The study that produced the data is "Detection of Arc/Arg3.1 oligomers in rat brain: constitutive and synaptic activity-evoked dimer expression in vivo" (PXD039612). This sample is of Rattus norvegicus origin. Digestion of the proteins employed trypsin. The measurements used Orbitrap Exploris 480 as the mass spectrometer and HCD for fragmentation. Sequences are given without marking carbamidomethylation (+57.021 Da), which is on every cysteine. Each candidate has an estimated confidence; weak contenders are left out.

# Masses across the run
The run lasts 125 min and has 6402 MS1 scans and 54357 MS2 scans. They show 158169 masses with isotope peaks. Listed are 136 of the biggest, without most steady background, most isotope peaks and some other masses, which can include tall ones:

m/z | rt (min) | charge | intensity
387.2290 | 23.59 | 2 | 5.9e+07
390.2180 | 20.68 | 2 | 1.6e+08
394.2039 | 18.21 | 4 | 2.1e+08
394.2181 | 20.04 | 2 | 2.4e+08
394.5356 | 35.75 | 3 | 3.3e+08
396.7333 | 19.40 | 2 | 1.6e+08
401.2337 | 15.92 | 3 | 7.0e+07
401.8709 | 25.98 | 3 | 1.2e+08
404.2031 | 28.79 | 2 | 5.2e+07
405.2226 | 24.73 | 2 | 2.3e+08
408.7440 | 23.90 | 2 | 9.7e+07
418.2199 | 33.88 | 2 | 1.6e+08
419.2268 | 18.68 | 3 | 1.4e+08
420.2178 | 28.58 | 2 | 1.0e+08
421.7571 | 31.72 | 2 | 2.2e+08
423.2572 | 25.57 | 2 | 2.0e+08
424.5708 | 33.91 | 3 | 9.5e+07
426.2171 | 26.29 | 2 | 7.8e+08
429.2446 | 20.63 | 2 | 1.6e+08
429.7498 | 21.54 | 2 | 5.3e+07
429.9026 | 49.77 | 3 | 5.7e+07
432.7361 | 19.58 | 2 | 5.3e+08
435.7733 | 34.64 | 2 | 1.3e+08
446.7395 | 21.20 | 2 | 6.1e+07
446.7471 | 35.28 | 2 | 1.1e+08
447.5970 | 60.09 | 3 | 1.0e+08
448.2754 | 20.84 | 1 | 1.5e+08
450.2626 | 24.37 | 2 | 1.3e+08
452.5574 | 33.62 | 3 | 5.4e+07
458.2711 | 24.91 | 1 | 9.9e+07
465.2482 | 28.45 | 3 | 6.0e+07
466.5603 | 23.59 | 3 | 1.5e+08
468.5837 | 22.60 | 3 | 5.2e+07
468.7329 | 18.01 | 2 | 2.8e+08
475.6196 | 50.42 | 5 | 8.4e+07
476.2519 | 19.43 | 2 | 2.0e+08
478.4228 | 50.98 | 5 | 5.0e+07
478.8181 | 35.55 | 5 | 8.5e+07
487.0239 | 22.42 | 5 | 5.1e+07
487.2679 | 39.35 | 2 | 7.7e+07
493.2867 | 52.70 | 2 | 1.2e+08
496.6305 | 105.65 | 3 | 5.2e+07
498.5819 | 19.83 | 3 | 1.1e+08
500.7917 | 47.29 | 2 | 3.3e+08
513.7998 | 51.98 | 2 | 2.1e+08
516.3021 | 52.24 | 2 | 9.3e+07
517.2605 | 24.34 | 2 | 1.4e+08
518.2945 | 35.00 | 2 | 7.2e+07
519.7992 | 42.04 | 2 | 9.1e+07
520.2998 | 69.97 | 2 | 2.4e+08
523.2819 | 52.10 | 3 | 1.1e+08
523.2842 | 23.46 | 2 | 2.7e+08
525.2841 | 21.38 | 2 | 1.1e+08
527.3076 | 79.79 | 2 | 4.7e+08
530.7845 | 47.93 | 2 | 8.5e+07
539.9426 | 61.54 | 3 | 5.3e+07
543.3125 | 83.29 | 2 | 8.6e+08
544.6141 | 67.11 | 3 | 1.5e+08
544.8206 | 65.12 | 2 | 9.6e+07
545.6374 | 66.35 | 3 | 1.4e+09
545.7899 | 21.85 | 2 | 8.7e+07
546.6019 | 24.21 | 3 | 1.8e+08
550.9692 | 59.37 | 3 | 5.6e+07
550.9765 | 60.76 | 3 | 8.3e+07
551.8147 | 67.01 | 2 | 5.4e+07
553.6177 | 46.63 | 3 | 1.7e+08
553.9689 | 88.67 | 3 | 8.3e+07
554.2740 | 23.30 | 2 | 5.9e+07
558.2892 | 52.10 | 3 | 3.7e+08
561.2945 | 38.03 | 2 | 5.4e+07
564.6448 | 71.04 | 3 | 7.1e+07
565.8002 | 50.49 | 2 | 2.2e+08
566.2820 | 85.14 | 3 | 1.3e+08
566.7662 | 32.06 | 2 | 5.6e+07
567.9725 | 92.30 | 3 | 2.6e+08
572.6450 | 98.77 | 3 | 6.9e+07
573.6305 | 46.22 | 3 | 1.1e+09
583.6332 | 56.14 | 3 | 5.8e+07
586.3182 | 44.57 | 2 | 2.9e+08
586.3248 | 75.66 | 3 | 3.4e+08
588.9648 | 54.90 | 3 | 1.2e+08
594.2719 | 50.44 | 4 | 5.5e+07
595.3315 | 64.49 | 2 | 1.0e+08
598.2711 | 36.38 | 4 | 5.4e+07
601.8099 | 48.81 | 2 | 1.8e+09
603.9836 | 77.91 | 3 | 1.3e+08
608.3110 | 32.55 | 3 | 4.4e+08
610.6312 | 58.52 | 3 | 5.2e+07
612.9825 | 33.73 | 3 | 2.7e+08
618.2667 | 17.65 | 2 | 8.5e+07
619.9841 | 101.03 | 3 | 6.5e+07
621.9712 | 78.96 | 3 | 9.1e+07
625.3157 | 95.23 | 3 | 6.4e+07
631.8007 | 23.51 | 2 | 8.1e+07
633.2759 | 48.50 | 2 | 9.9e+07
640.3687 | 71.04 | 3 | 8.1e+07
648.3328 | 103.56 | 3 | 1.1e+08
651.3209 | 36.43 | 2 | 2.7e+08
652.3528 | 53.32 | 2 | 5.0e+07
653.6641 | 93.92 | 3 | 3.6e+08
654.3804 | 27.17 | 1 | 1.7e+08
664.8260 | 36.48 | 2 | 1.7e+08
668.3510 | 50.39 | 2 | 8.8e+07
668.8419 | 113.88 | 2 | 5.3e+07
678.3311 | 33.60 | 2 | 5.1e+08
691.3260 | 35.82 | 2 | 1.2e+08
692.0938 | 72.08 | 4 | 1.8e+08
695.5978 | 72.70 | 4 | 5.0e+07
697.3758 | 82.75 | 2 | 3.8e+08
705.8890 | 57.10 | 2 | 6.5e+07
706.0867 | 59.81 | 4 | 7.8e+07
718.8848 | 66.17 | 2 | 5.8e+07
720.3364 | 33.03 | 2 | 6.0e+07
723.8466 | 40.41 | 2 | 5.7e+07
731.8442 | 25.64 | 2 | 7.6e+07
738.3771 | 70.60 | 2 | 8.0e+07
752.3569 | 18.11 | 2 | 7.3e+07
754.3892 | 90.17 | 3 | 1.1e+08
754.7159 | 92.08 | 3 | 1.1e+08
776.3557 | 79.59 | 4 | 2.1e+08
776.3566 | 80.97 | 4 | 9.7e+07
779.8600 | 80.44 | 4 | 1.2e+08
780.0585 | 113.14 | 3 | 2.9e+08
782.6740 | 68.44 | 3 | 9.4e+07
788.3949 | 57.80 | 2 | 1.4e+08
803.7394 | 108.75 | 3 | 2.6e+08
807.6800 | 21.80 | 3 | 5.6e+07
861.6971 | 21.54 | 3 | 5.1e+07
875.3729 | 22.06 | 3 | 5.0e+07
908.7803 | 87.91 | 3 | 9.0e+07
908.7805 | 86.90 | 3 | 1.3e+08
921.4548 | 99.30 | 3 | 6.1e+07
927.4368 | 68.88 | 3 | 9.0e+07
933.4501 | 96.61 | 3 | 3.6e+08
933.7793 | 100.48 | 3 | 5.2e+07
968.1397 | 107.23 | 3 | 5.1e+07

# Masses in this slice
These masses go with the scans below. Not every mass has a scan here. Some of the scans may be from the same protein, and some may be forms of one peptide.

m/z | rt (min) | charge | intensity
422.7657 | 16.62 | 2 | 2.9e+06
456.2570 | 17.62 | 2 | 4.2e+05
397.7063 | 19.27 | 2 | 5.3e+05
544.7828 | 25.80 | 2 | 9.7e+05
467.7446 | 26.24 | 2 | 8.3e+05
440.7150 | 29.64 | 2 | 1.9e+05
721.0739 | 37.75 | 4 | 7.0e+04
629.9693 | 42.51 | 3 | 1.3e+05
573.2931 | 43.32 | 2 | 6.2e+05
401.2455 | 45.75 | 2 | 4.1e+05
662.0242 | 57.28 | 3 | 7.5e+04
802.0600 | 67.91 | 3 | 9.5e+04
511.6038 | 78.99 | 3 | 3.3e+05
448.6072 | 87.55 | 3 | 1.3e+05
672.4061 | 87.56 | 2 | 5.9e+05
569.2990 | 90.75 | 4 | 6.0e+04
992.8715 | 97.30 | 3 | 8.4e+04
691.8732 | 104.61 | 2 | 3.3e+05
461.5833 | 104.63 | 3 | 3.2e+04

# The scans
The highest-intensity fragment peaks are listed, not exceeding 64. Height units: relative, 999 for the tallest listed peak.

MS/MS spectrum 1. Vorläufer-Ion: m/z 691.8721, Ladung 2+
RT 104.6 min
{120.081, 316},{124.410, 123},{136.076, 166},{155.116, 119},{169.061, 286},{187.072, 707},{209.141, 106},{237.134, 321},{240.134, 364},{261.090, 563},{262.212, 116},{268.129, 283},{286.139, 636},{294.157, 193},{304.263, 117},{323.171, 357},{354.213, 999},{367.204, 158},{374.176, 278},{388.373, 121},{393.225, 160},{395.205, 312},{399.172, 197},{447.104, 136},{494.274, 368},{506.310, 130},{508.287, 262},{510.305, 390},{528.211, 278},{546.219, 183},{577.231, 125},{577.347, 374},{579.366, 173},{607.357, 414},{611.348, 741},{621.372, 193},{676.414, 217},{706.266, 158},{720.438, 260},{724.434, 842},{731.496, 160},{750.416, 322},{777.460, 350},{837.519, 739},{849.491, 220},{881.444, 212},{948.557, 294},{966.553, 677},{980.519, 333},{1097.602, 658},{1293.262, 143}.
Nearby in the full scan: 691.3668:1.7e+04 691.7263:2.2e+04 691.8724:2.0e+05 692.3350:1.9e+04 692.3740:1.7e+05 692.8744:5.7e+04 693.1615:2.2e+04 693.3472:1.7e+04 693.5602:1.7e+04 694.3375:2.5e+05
Peptide call: EGVMELLTGVHVV
Chance of being right: 99%
From: Probable proline--tRNA ligase, mitochondrial (Pars2, Q5M7W7)
Peak labels:
169.061 → b2-H2O
187.072 → b2
209.141 → int(VH-CO)
237.134 → int(VH)
261.090 → int(ME)
268.129 → b3-H2O
286.139 → b3
294.157 → int(GVH)
354.213 → y3
374.176 → int(MEL)
393.225 → int(GVHV)
395.205 → int(TGVH)
399.172 → b4-H2O
510.305 → y5
528.211 → b5-H2O
546.219 → b5
611.348 → y6
724.434 → y7
837.519 → y8
948.557 → y9-H2O
966.553 → y9
1097.602 → y10

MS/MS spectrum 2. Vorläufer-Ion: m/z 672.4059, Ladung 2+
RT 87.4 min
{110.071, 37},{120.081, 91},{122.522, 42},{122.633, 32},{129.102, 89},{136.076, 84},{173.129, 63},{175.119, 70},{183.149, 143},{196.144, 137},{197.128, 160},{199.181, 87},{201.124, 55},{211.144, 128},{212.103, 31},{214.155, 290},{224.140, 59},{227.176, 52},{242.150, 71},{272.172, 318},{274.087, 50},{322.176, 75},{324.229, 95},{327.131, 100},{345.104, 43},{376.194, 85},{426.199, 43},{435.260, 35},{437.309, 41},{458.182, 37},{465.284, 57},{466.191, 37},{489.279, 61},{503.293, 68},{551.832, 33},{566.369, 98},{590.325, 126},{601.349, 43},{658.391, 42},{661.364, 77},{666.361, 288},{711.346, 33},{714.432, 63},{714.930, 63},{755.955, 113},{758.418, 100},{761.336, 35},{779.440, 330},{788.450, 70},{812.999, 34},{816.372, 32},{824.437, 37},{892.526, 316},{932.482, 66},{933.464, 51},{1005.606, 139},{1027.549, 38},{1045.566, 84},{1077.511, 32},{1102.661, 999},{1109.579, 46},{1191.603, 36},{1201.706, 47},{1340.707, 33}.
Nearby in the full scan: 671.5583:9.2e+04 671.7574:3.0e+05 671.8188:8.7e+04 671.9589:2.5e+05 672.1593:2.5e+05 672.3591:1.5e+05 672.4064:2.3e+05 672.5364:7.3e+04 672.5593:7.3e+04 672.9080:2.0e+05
Peptide call: QLPLLLYQVTR
Chance of being right: 99%
From: Probable proline--tRNA ligase, mitochondrial (Pars2, Q5M7W7)
Peak labels:
136.076 → imm(Y)
173.129 → int(VT-CO)
175.119 → y1
183.149 → int(LP-CO)
199.181 → int(LL-CO)
201.124 → int(VT)
211.144 → int(LP)
214.155 → a2
224.140 → b2-H2O
227.176 → int(LL)
242.150 → b2
322.176 → b3-NH3
324.229 → int(LPL)
435.260 → b4-NH3
437.309 → int(LPLL)
503.293 → y4
551.832 → y9++
666.361 → y5
779.440 → y6
892.526 → y7
1005.606 → y8
1102.661 → y9

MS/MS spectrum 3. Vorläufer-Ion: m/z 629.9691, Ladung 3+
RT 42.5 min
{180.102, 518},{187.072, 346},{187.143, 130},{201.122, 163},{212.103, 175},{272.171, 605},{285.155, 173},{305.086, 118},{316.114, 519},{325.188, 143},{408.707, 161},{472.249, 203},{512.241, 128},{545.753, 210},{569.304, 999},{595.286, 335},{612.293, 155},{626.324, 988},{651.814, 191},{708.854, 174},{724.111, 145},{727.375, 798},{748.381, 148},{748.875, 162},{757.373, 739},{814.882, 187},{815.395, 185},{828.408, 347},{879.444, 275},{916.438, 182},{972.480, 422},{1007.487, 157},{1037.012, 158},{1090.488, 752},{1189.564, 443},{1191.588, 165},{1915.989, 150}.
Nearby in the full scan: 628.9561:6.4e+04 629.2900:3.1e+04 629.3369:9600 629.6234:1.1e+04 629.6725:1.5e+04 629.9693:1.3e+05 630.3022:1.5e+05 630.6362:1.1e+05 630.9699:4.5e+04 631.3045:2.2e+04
Peptide call: ADEVTLSEAGSTTGPAEPR
Chance of being right: 99%
From: Paralemmin-1 (Palm, Q920Q0)
Peak labels:
187.072 → b2
201.122 → int(VT)
272.171 → y2
285.155 → y5++
316.114 → b3
472.249 → y4
569.304 → y5
626.324 → y6
727.375 → y7
828.408 → y8
916.438 → b9
972.480 → y10

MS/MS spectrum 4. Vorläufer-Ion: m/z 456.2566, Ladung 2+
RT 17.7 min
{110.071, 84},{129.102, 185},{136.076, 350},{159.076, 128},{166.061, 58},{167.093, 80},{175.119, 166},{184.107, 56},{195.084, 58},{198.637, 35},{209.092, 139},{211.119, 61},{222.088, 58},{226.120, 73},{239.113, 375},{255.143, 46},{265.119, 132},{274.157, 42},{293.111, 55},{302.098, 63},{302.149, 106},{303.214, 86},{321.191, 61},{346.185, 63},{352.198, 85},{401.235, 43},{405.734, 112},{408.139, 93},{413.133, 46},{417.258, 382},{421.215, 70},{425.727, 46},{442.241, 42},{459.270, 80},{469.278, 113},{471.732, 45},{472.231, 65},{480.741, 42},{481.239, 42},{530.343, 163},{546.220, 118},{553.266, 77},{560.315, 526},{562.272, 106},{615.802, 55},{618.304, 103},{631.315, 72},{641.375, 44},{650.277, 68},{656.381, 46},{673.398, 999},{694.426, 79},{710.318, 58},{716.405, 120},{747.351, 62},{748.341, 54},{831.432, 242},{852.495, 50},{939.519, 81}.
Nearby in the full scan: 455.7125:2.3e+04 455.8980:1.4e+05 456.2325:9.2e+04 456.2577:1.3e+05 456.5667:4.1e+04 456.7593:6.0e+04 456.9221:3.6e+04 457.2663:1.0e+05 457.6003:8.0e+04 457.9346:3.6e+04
Peptide call: THLTIGNR
Chance of being right: 99%
From: Probable proline--tRNA ligase, mitochondrial (Pars2, Q5M7W7)
Peak labels:
110.071 → imm(H)
175.119 → y1
211.119 → a2
239.113 → b2
346.185 → y3
352.198 → b3
405.734 → y7++
442.241 → y4-NH3
459.270 → y4
560.315 → y5
656.381 → y6-NH3
673.398 → y6

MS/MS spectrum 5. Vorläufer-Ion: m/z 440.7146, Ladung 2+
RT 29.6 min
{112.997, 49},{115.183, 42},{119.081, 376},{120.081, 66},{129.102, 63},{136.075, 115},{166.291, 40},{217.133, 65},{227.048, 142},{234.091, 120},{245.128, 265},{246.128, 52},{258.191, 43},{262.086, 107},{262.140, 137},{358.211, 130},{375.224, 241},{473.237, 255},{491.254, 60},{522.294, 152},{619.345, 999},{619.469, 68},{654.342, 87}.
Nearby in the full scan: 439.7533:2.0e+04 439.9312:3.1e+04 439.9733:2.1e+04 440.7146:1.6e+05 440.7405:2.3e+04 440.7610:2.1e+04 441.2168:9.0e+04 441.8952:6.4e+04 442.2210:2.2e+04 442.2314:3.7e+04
Peptide call: TCPFLDK
Chance of being right: 98%
From: Rab-3A-interacting protein (Rab3ip, Q62739)
Peak labels:
120.081 → imm(F)
129.102 → y1-H2O
217.133 → int(PF-CO)
234.091 → a2
245.128 → int(PF)
262.086 → b2
262.140 → y2
358.211 → int(PFL)
375.224 → y3
473.237 → int(PFLD)
522.294 → y4
619.345 → y5

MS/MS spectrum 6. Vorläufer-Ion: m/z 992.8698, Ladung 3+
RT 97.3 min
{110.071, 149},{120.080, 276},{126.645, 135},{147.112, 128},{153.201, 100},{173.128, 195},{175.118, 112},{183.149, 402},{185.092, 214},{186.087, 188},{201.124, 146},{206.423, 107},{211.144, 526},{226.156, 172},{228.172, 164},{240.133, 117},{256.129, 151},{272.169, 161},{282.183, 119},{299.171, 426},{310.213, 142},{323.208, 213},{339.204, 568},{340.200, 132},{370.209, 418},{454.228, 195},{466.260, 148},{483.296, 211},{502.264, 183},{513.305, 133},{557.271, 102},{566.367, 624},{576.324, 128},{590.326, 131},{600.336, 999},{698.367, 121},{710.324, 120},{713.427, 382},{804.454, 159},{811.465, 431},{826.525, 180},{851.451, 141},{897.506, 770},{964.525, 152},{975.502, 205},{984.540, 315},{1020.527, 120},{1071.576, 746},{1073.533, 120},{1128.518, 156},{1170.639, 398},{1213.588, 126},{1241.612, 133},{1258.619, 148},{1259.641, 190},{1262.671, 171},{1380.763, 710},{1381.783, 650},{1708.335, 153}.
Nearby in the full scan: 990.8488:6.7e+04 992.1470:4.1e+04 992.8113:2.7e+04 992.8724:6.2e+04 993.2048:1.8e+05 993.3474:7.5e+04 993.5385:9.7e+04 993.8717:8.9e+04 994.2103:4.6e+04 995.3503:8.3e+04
Peptide call: NAIAITNISSSDAPLQPLVSSPSLPAAVDK
Chance of being right: 90%
From: Small ArfGAP 1 (Smap1, A0ABK0L9X6)
Peak labels:
147.112 → y1
173.128 → int(IS-CO)
183.149 → int(PL-CO)
185.092 → int(SP)
186.087 → b2
201.124 → int(IS)
211.144 → int(PL)
240.133 → int(PAA)
282.183 → int(APL)
299.171 → b3
310.213 → int(PLV)
339.204 → int(PLQ)
370.209 → b4
454.228 → int(PAAVD)
466.260 → b5-NH3
483.296 → b5
600.336 → y6
713.427 → y7
811.465 → b8
897.506 → y9
984.540 → y10
1071.576 → y11
1170.639 → y12
1241.612 → b13-NH3
1258.619 → b13
1380.763 → y14

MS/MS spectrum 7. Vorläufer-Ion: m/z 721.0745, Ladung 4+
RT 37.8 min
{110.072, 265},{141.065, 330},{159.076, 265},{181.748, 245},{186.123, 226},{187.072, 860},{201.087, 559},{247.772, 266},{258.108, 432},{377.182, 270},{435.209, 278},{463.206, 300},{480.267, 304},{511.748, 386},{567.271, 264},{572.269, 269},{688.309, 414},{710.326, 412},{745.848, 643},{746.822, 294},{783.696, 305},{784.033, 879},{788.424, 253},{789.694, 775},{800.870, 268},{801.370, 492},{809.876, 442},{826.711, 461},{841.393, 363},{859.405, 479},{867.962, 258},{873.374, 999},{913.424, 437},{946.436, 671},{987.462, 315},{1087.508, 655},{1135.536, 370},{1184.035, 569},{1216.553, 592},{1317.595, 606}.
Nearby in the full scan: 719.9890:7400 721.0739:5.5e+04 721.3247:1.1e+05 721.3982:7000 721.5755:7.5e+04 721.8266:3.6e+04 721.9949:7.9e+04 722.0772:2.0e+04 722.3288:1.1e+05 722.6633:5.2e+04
Peptide call: GEAEQPGGGGHGPAPQHTETLGFYESDR
Chance of being right: 90%
From: Transmembrane anterior posterior transformation 1 (Tapt1, A0A8I6A632)
Peak labels:
110.072 → imm(H)
159.076 → a2
187.072 → b2
258.108 → b3
377.182 → y3
463.206 → int(PGGGGH)
789.694 → y23+++
873.374 → y7
1087.508 → y9
1135.536 → y22++
1184.035 → y23++
1216.553 → y10
1317.595 → y11

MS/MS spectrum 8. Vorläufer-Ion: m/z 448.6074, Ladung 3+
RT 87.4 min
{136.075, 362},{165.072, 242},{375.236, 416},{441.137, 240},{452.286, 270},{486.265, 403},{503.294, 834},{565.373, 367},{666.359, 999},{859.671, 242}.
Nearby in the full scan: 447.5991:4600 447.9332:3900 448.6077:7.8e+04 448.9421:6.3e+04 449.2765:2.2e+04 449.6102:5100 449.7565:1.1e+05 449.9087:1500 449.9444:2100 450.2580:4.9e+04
Peptide call: QLPLLLYQVTR
Chance of being right: 99%
From: Probable proline--tRNA ligase, mitochondrial (Pars2, Q5M7W7)
Peak labels:
136.075 → imm(Y)
375.236 → y3
452.286 → b4
486.265 → y4-NH3
503.294 → y4
565.373 → b5
666.359 → y5

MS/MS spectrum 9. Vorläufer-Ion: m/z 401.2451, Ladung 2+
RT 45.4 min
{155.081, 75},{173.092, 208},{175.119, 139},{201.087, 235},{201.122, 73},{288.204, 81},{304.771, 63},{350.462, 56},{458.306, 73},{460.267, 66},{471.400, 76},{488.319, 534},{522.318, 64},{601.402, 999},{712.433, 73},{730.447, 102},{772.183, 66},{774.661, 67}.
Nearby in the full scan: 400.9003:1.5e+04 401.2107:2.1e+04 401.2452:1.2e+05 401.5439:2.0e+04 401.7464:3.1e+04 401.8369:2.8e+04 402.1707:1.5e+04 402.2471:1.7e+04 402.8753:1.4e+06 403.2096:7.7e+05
Peptide call: AELSLLR
Chance of being right: 95%
Not ruled out: EALVTIR 5%
From: Transmembrane anterior posterior transformation 1 (Tapt1, A0A8I6A632)
Peak labels for the first candidate:
173.092 → a2
175.119 → y1
201.087 → b2
201.122 → int(LS)
288.204 → y2
488.319 → y4
601.402 → y5
712.433 → y6-H2O
730.447 → y6

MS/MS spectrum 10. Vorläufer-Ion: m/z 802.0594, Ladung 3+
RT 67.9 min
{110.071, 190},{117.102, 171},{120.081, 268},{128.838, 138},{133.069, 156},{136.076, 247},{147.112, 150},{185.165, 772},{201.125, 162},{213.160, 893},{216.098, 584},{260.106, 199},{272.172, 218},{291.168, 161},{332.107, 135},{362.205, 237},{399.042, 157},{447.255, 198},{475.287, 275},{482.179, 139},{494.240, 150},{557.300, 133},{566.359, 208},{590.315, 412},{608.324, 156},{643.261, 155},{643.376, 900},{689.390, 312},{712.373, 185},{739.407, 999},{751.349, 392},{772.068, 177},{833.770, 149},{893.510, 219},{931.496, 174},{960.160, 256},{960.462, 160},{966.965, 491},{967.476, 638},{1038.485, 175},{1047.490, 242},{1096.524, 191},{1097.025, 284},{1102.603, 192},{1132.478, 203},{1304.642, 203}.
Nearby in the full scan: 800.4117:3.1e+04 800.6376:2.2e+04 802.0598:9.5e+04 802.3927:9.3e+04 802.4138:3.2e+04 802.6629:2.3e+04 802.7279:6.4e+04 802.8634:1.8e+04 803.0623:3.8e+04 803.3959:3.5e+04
Peptide call: LVVCPSCHFSANTEIVDLSQK
Chance of being right: 90%
From: Probable proline--tRNA ligase, mitochondrial (Pars2, Q5M7W7)
Peak labels:
110.071 → imm(H)
120.081 → imm(F)
147.112 → y1
185.165 → a2
213.160 → b2
362.205 → y3
475.287 → y4
482.179 → int(PSCH)
590.315 → y5
689.390 → y6
931.496 → y8
966.965 → y17++
1096.524 → y19++
1097.025 → y19++ 13C

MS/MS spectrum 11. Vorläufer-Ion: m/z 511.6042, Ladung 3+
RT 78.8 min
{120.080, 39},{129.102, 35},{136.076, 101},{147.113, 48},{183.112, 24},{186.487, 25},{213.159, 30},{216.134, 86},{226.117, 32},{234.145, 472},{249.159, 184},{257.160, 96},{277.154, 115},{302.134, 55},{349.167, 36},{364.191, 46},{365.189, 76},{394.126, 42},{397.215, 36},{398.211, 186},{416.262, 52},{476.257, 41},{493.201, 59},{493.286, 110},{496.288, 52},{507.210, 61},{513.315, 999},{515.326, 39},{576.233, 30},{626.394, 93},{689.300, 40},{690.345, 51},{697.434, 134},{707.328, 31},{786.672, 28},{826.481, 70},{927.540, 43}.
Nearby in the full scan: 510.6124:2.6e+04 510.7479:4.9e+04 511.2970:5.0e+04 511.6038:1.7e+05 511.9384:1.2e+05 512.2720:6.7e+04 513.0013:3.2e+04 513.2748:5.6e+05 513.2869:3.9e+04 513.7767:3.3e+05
Peptide call: LYDDVTEALPQLR
Chance of being right: 99%
From: Probable proline--tRNA ligase, mitochondrial (Pars2, Q5M7W7)
Peak labels:
136.076 → imm(Y)
226.117 → int(PQ)
249.159 → a2
257.160 → y4++
277.154 → b2
302.134 → int(TEA)
364.191 → a3
394.126 → int(YDD)
416.262 → y3
496.288 → y4-NH3
507.210 → b4
513.315 → y4
626.394 → y5
697.434 → y6
707.328 → b6
826.481 → y7
927.540 → y8

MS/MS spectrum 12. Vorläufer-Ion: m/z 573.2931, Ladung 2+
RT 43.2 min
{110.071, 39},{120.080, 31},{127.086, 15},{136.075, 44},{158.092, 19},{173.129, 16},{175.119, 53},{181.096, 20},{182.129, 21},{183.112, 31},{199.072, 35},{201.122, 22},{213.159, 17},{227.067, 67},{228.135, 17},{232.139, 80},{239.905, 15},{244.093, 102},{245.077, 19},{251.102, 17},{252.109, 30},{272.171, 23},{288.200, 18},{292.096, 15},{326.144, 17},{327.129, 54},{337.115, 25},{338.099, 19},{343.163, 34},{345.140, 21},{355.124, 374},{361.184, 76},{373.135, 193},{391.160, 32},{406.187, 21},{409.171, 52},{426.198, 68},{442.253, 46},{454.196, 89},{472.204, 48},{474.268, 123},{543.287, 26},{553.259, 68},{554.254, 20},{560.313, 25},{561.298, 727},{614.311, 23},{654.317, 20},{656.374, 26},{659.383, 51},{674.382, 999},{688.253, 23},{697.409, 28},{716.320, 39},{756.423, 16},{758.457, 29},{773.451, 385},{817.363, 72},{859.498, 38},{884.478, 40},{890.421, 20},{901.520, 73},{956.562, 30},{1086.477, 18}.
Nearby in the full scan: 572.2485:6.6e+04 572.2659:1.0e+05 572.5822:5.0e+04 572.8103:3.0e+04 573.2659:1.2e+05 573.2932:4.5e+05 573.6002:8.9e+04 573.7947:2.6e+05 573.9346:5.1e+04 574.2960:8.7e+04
Peptide call: EDQVLSLEGR
Chance of being right: 99%
From: Probable proline--tRNA ligase, mitochondrial (Pars2, Q5M7W7)
Peak labels:
158.092 → y1-NH3
173.129 → int(LS-CO)
175.119 → y1
183.112 → int(LS-H2O)
201.122 → int(LS)
213.159 → int(VL)
227.067 → b2-H2O
228.135 → int(QV)
232.139 → y2
244.093 → int(DQ)
245.077 → b2
343.163 → int(DQV)
345.140 → a3
355.124 → b3-H2O
361.184 → y3
373.135 → b3
442.253 → y8-H2O++
454.196 → b4-H2O
472.204 → b4
474.268 → y4
543.287 → y5-H2O
561.298 → y5
656.374 → y6-H2O
674.382 → y6
756.423 → y7-NH3
773.451 → y7
884.478 → y8-NH3

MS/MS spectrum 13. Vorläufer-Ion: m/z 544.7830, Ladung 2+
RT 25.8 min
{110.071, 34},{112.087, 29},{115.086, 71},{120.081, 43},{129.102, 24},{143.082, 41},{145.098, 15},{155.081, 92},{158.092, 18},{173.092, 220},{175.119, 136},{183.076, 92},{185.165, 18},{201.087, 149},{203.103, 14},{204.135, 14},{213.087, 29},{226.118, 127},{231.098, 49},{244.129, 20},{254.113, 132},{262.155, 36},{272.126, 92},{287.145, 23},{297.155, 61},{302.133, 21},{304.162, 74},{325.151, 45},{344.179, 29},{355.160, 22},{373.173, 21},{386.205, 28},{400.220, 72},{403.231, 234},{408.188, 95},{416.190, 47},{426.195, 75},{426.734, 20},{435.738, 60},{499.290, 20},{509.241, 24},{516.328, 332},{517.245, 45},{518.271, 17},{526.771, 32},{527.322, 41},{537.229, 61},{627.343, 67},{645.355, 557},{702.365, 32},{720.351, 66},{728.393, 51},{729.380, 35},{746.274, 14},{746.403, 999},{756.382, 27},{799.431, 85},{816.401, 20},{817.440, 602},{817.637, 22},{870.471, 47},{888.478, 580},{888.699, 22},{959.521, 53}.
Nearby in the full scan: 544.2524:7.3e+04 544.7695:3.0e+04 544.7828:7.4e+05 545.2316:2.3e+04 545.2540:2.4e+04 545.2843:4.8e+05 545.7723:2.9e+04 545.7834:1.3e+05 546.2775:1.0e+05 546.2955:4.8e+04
Peptide call: EAAATEIVER
Chance of being right: 99%
From: Probable proline--tRNA ligase, mitochondrial (Pars2, Q5M7W7)
Peak labels:
112.087 → imm(R-NH3)
115.086 → int(AA-CO)
143.082 → int(AA)
158.092 → y1-NH3
173.092 → a2
175.119 → y1
183.076 → b2-H2O
201.087 → b2
203.103 → int(TE-CO)
213.087 → int(TE-H2O)
231.098 → int(TE)
244.129 → a3
254.113 → b3-H2O
272.126 → b3
302.133 → int(ATE)
304.162 → y2
325.151 → b4-H2O
344.179 → int(TEI)
373.173 → int(AATE)
386.205 → y3-NH3
400.220 → y7-H2O++
403.231 → y3
426.195 → b5-H2O
435.738 → y8-H2O++
499.290 → y4-NH3
627.343 → y5-H2O
645.355 → y5
728.393 → y6-H2O
729.380 → y6-NH3
746.403 → y6
799.431 → y7-H2O
817.440 → y7
870.471 → y8-H2O
888.478 → y8
959.521 → y9

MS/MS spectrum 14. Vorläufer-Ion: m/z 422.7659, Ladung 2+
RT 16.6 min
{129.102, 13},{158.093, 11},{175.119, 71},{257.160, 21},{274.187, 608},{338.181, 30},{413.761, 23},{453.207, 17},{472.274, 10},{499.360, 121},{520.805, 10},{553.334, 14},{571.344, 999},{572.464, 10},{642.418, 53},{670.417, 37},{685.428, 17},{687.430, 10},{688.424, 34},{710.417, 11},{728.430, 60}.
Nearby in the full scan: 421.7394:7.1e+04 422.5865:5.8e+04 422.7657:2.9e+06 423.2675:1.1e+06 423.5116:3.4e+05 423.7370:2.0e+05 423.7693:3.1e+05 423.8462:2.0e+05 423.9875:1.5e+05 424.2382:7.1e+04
Peptide call: unidentified

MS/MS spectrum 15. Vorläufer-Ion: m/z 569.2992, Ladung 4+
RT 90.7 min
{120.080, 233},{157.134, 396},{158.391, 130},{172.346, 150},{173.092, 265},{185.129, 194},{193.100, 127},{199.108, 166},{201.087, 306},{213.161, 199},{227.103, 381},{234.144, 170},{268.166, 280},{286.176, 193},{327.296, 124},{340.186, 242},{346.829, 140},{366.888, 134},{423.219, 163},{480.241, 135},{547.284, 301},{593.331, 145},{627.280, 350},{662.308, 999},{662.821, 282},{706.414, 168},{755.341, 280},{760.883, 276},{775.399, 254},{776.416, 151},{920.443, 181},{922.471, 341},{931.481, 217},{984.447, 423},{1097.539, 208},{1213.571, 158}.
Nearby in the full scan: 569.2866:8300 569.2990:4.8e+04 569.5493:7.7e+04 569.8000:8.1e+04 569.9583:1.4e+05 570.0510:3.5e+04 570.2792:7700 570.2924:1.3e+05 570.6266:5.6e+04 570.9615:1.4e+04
Peptide call: AELVLLDHGLYQFLDEKDR
Chance of being right: 90%
From: AarF domain containing kinase 5 (Adck5, G3V9I7)
Peak labels:
120.080 → imm(F)
173.092 → a2
201.087 → b2
286.176 → a3
547.284 → y4
662.308 → y5
760.883 → y12++
775.399 → y6
922.471 → y7
931.481 → y15++
1213.571 → y9
Likely interfering peptide: ALTVPELTQQMFDSK (3+, m/z 569.96): b2 185.129, y2 234.144, y5 627.280, y6 755.341, y8 984.447, y9 1097.539

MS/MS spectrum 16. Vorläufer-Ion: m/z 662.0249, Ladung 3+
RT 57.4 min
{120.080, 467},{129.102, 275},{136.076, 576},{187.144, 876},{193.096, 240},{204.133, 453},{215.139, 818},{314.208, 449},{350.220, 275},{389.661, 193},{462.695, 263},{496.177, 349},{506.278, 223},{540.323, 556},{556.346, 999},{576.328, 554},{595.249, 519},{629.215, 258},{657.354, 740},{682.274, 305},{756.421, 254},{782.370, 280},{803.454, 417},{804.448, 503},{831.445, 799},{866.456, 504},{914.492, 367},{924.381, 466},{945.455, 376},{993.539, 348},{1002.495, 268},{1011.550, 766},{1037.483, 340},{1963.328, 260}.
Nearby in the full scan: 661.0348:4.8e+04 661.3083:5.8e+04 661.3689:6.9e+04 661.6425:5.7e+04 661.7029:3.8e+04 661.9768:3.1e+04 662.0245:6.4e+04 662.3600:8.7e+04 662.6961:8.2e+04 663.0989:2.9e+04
Peptide call: TLVLSSSPTSPTQEPLAAGK
Chance of being right: 90%
From: Rab-3A-interacting protein (Rab3ip, Q62739)
Peak labels:
129.102 → y1-H2O
187.144 → a2
204.133 → y2
215.139 → b2
314.208 → b3
506.278 → y10++
556.346 → y6
914.492 → y9
993.539 → y10-H2O
1011.550 → y10

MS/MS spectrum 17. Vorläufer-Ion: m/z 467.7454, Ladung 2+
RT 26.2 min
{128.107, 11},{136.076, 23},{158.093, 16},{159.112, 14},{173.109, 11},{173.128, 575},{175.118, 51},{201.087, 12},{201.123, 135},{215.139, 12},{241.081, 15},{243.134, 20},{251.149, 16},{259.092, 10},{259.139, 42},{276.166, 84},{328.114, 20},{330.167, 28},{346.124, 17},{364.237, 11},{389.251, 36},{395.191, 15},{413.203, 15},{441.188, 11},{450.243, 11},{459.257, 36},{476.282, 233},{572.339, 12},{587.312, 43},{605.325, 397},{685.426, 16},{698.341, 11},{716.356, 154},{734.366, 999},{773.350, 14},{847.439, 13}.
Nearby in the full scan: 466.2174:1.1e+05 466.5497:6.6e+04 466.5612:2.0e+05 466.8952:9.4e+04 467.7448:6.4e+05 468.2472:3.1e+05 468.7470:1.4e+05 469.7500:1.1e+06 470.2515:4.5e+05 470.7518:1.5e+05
Peptide call: SLEESITR
Chance of being right: 99%
From: Paralemmin-1 (Palm, Q920Q0)
Peak labels:
158.093 → y1-NH3
173.128 → a2
175.118 → y1
201.123 → b2
215.139 → int(IT)
241.081 → int(EE-H2O)
243.134 → int(LE)
259.092 → int(EE)
259.139 → y2-NH3
276.166 → y2
328.114 → int(EES-H2O)
330.167 → b3
346.124 → int(EES)
389.251 → y3
459.257 → y4-NH3
476.282 → y4
587.312 → y5-H2O
605.325 → y5
716.356 → y6-H2O
734.366 → y6

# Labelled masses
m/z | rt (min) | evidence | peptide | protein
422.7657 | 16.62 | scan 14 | unassigned | -
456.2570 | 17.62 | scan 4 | THLTIGNR | Pars2
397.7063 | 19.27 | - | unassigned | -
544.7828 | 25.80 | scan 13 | EAAATEIVER | Pars2
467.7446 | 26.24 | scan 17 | SLEESITR | Palm
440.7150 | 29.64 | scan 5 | TCPFLDK | Rab3ip
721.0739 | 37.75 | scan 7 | GEAEQPGGGGHGPAPQHTETLGFYESDR | Tapt1
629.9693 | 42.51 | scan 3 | ADEVTLSEAGSTTGPAEPR | Palm
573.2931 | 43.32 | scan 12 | EDQVLSLEGR | Pars2
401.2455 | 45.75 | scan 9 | AELSLLR | Tapt1
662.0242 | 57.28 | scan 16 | TLVLSSSPTSPTQEPLAAGK | Rab3ip
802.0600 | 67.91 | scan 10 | LVVCPSCHFSANTEIVDLSQK | Pars2
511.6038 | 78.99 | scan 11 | LYDDVTEALPQLR | Pars2
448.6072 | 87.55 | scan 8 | QLPLLLYQVTR | Pars2
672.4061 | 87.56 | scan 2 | QLPLLLYQVTR | Pars2
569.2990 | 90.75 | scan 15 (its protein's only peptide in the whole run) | AELVLLDHGLYQFLDEKDR | Adck5 (rests on one peptide)
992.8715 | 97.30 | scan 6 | NAIAITNISSSDAPLQPLVSSPSLPAAVDK | Smap1
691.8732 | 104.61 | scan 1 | EGVMELLTGVHVV | Pars2
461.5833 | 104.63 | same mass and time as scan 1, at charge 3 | EGVMELLTGVHVV | Pars2

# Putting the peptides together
- Scans 1, 2, 4, 8, 10, 11, 12 and 13: 7 peptides of Probable proline--tRNA ligase, mitochondrial (Pars2, Q5M7W7). These scans cover residues 53-62, 176-186, 270-290, 383-405, 414-421 and 463-475 of its 475 residues.
- Scans 3 and 17: 2 peptides of Paralemmin-1 (Palm, Q920Q0). These scans cover residues 83-90 and 238-256 of its 383 residues.
- Scans 5 and 16: 2 peptides of Rab-3A-interacting protein (Rab3ip, Q62739). These scans cover residues 241-260 and 317-323 of its 460 residues.
- Scans 7 and 9: 2 peptides of Transmembrane anterior posterior transformation 1 (Tapt1, A0A8I6A632). These scans cover residues 192-219 and 228-234 of its 729 residues.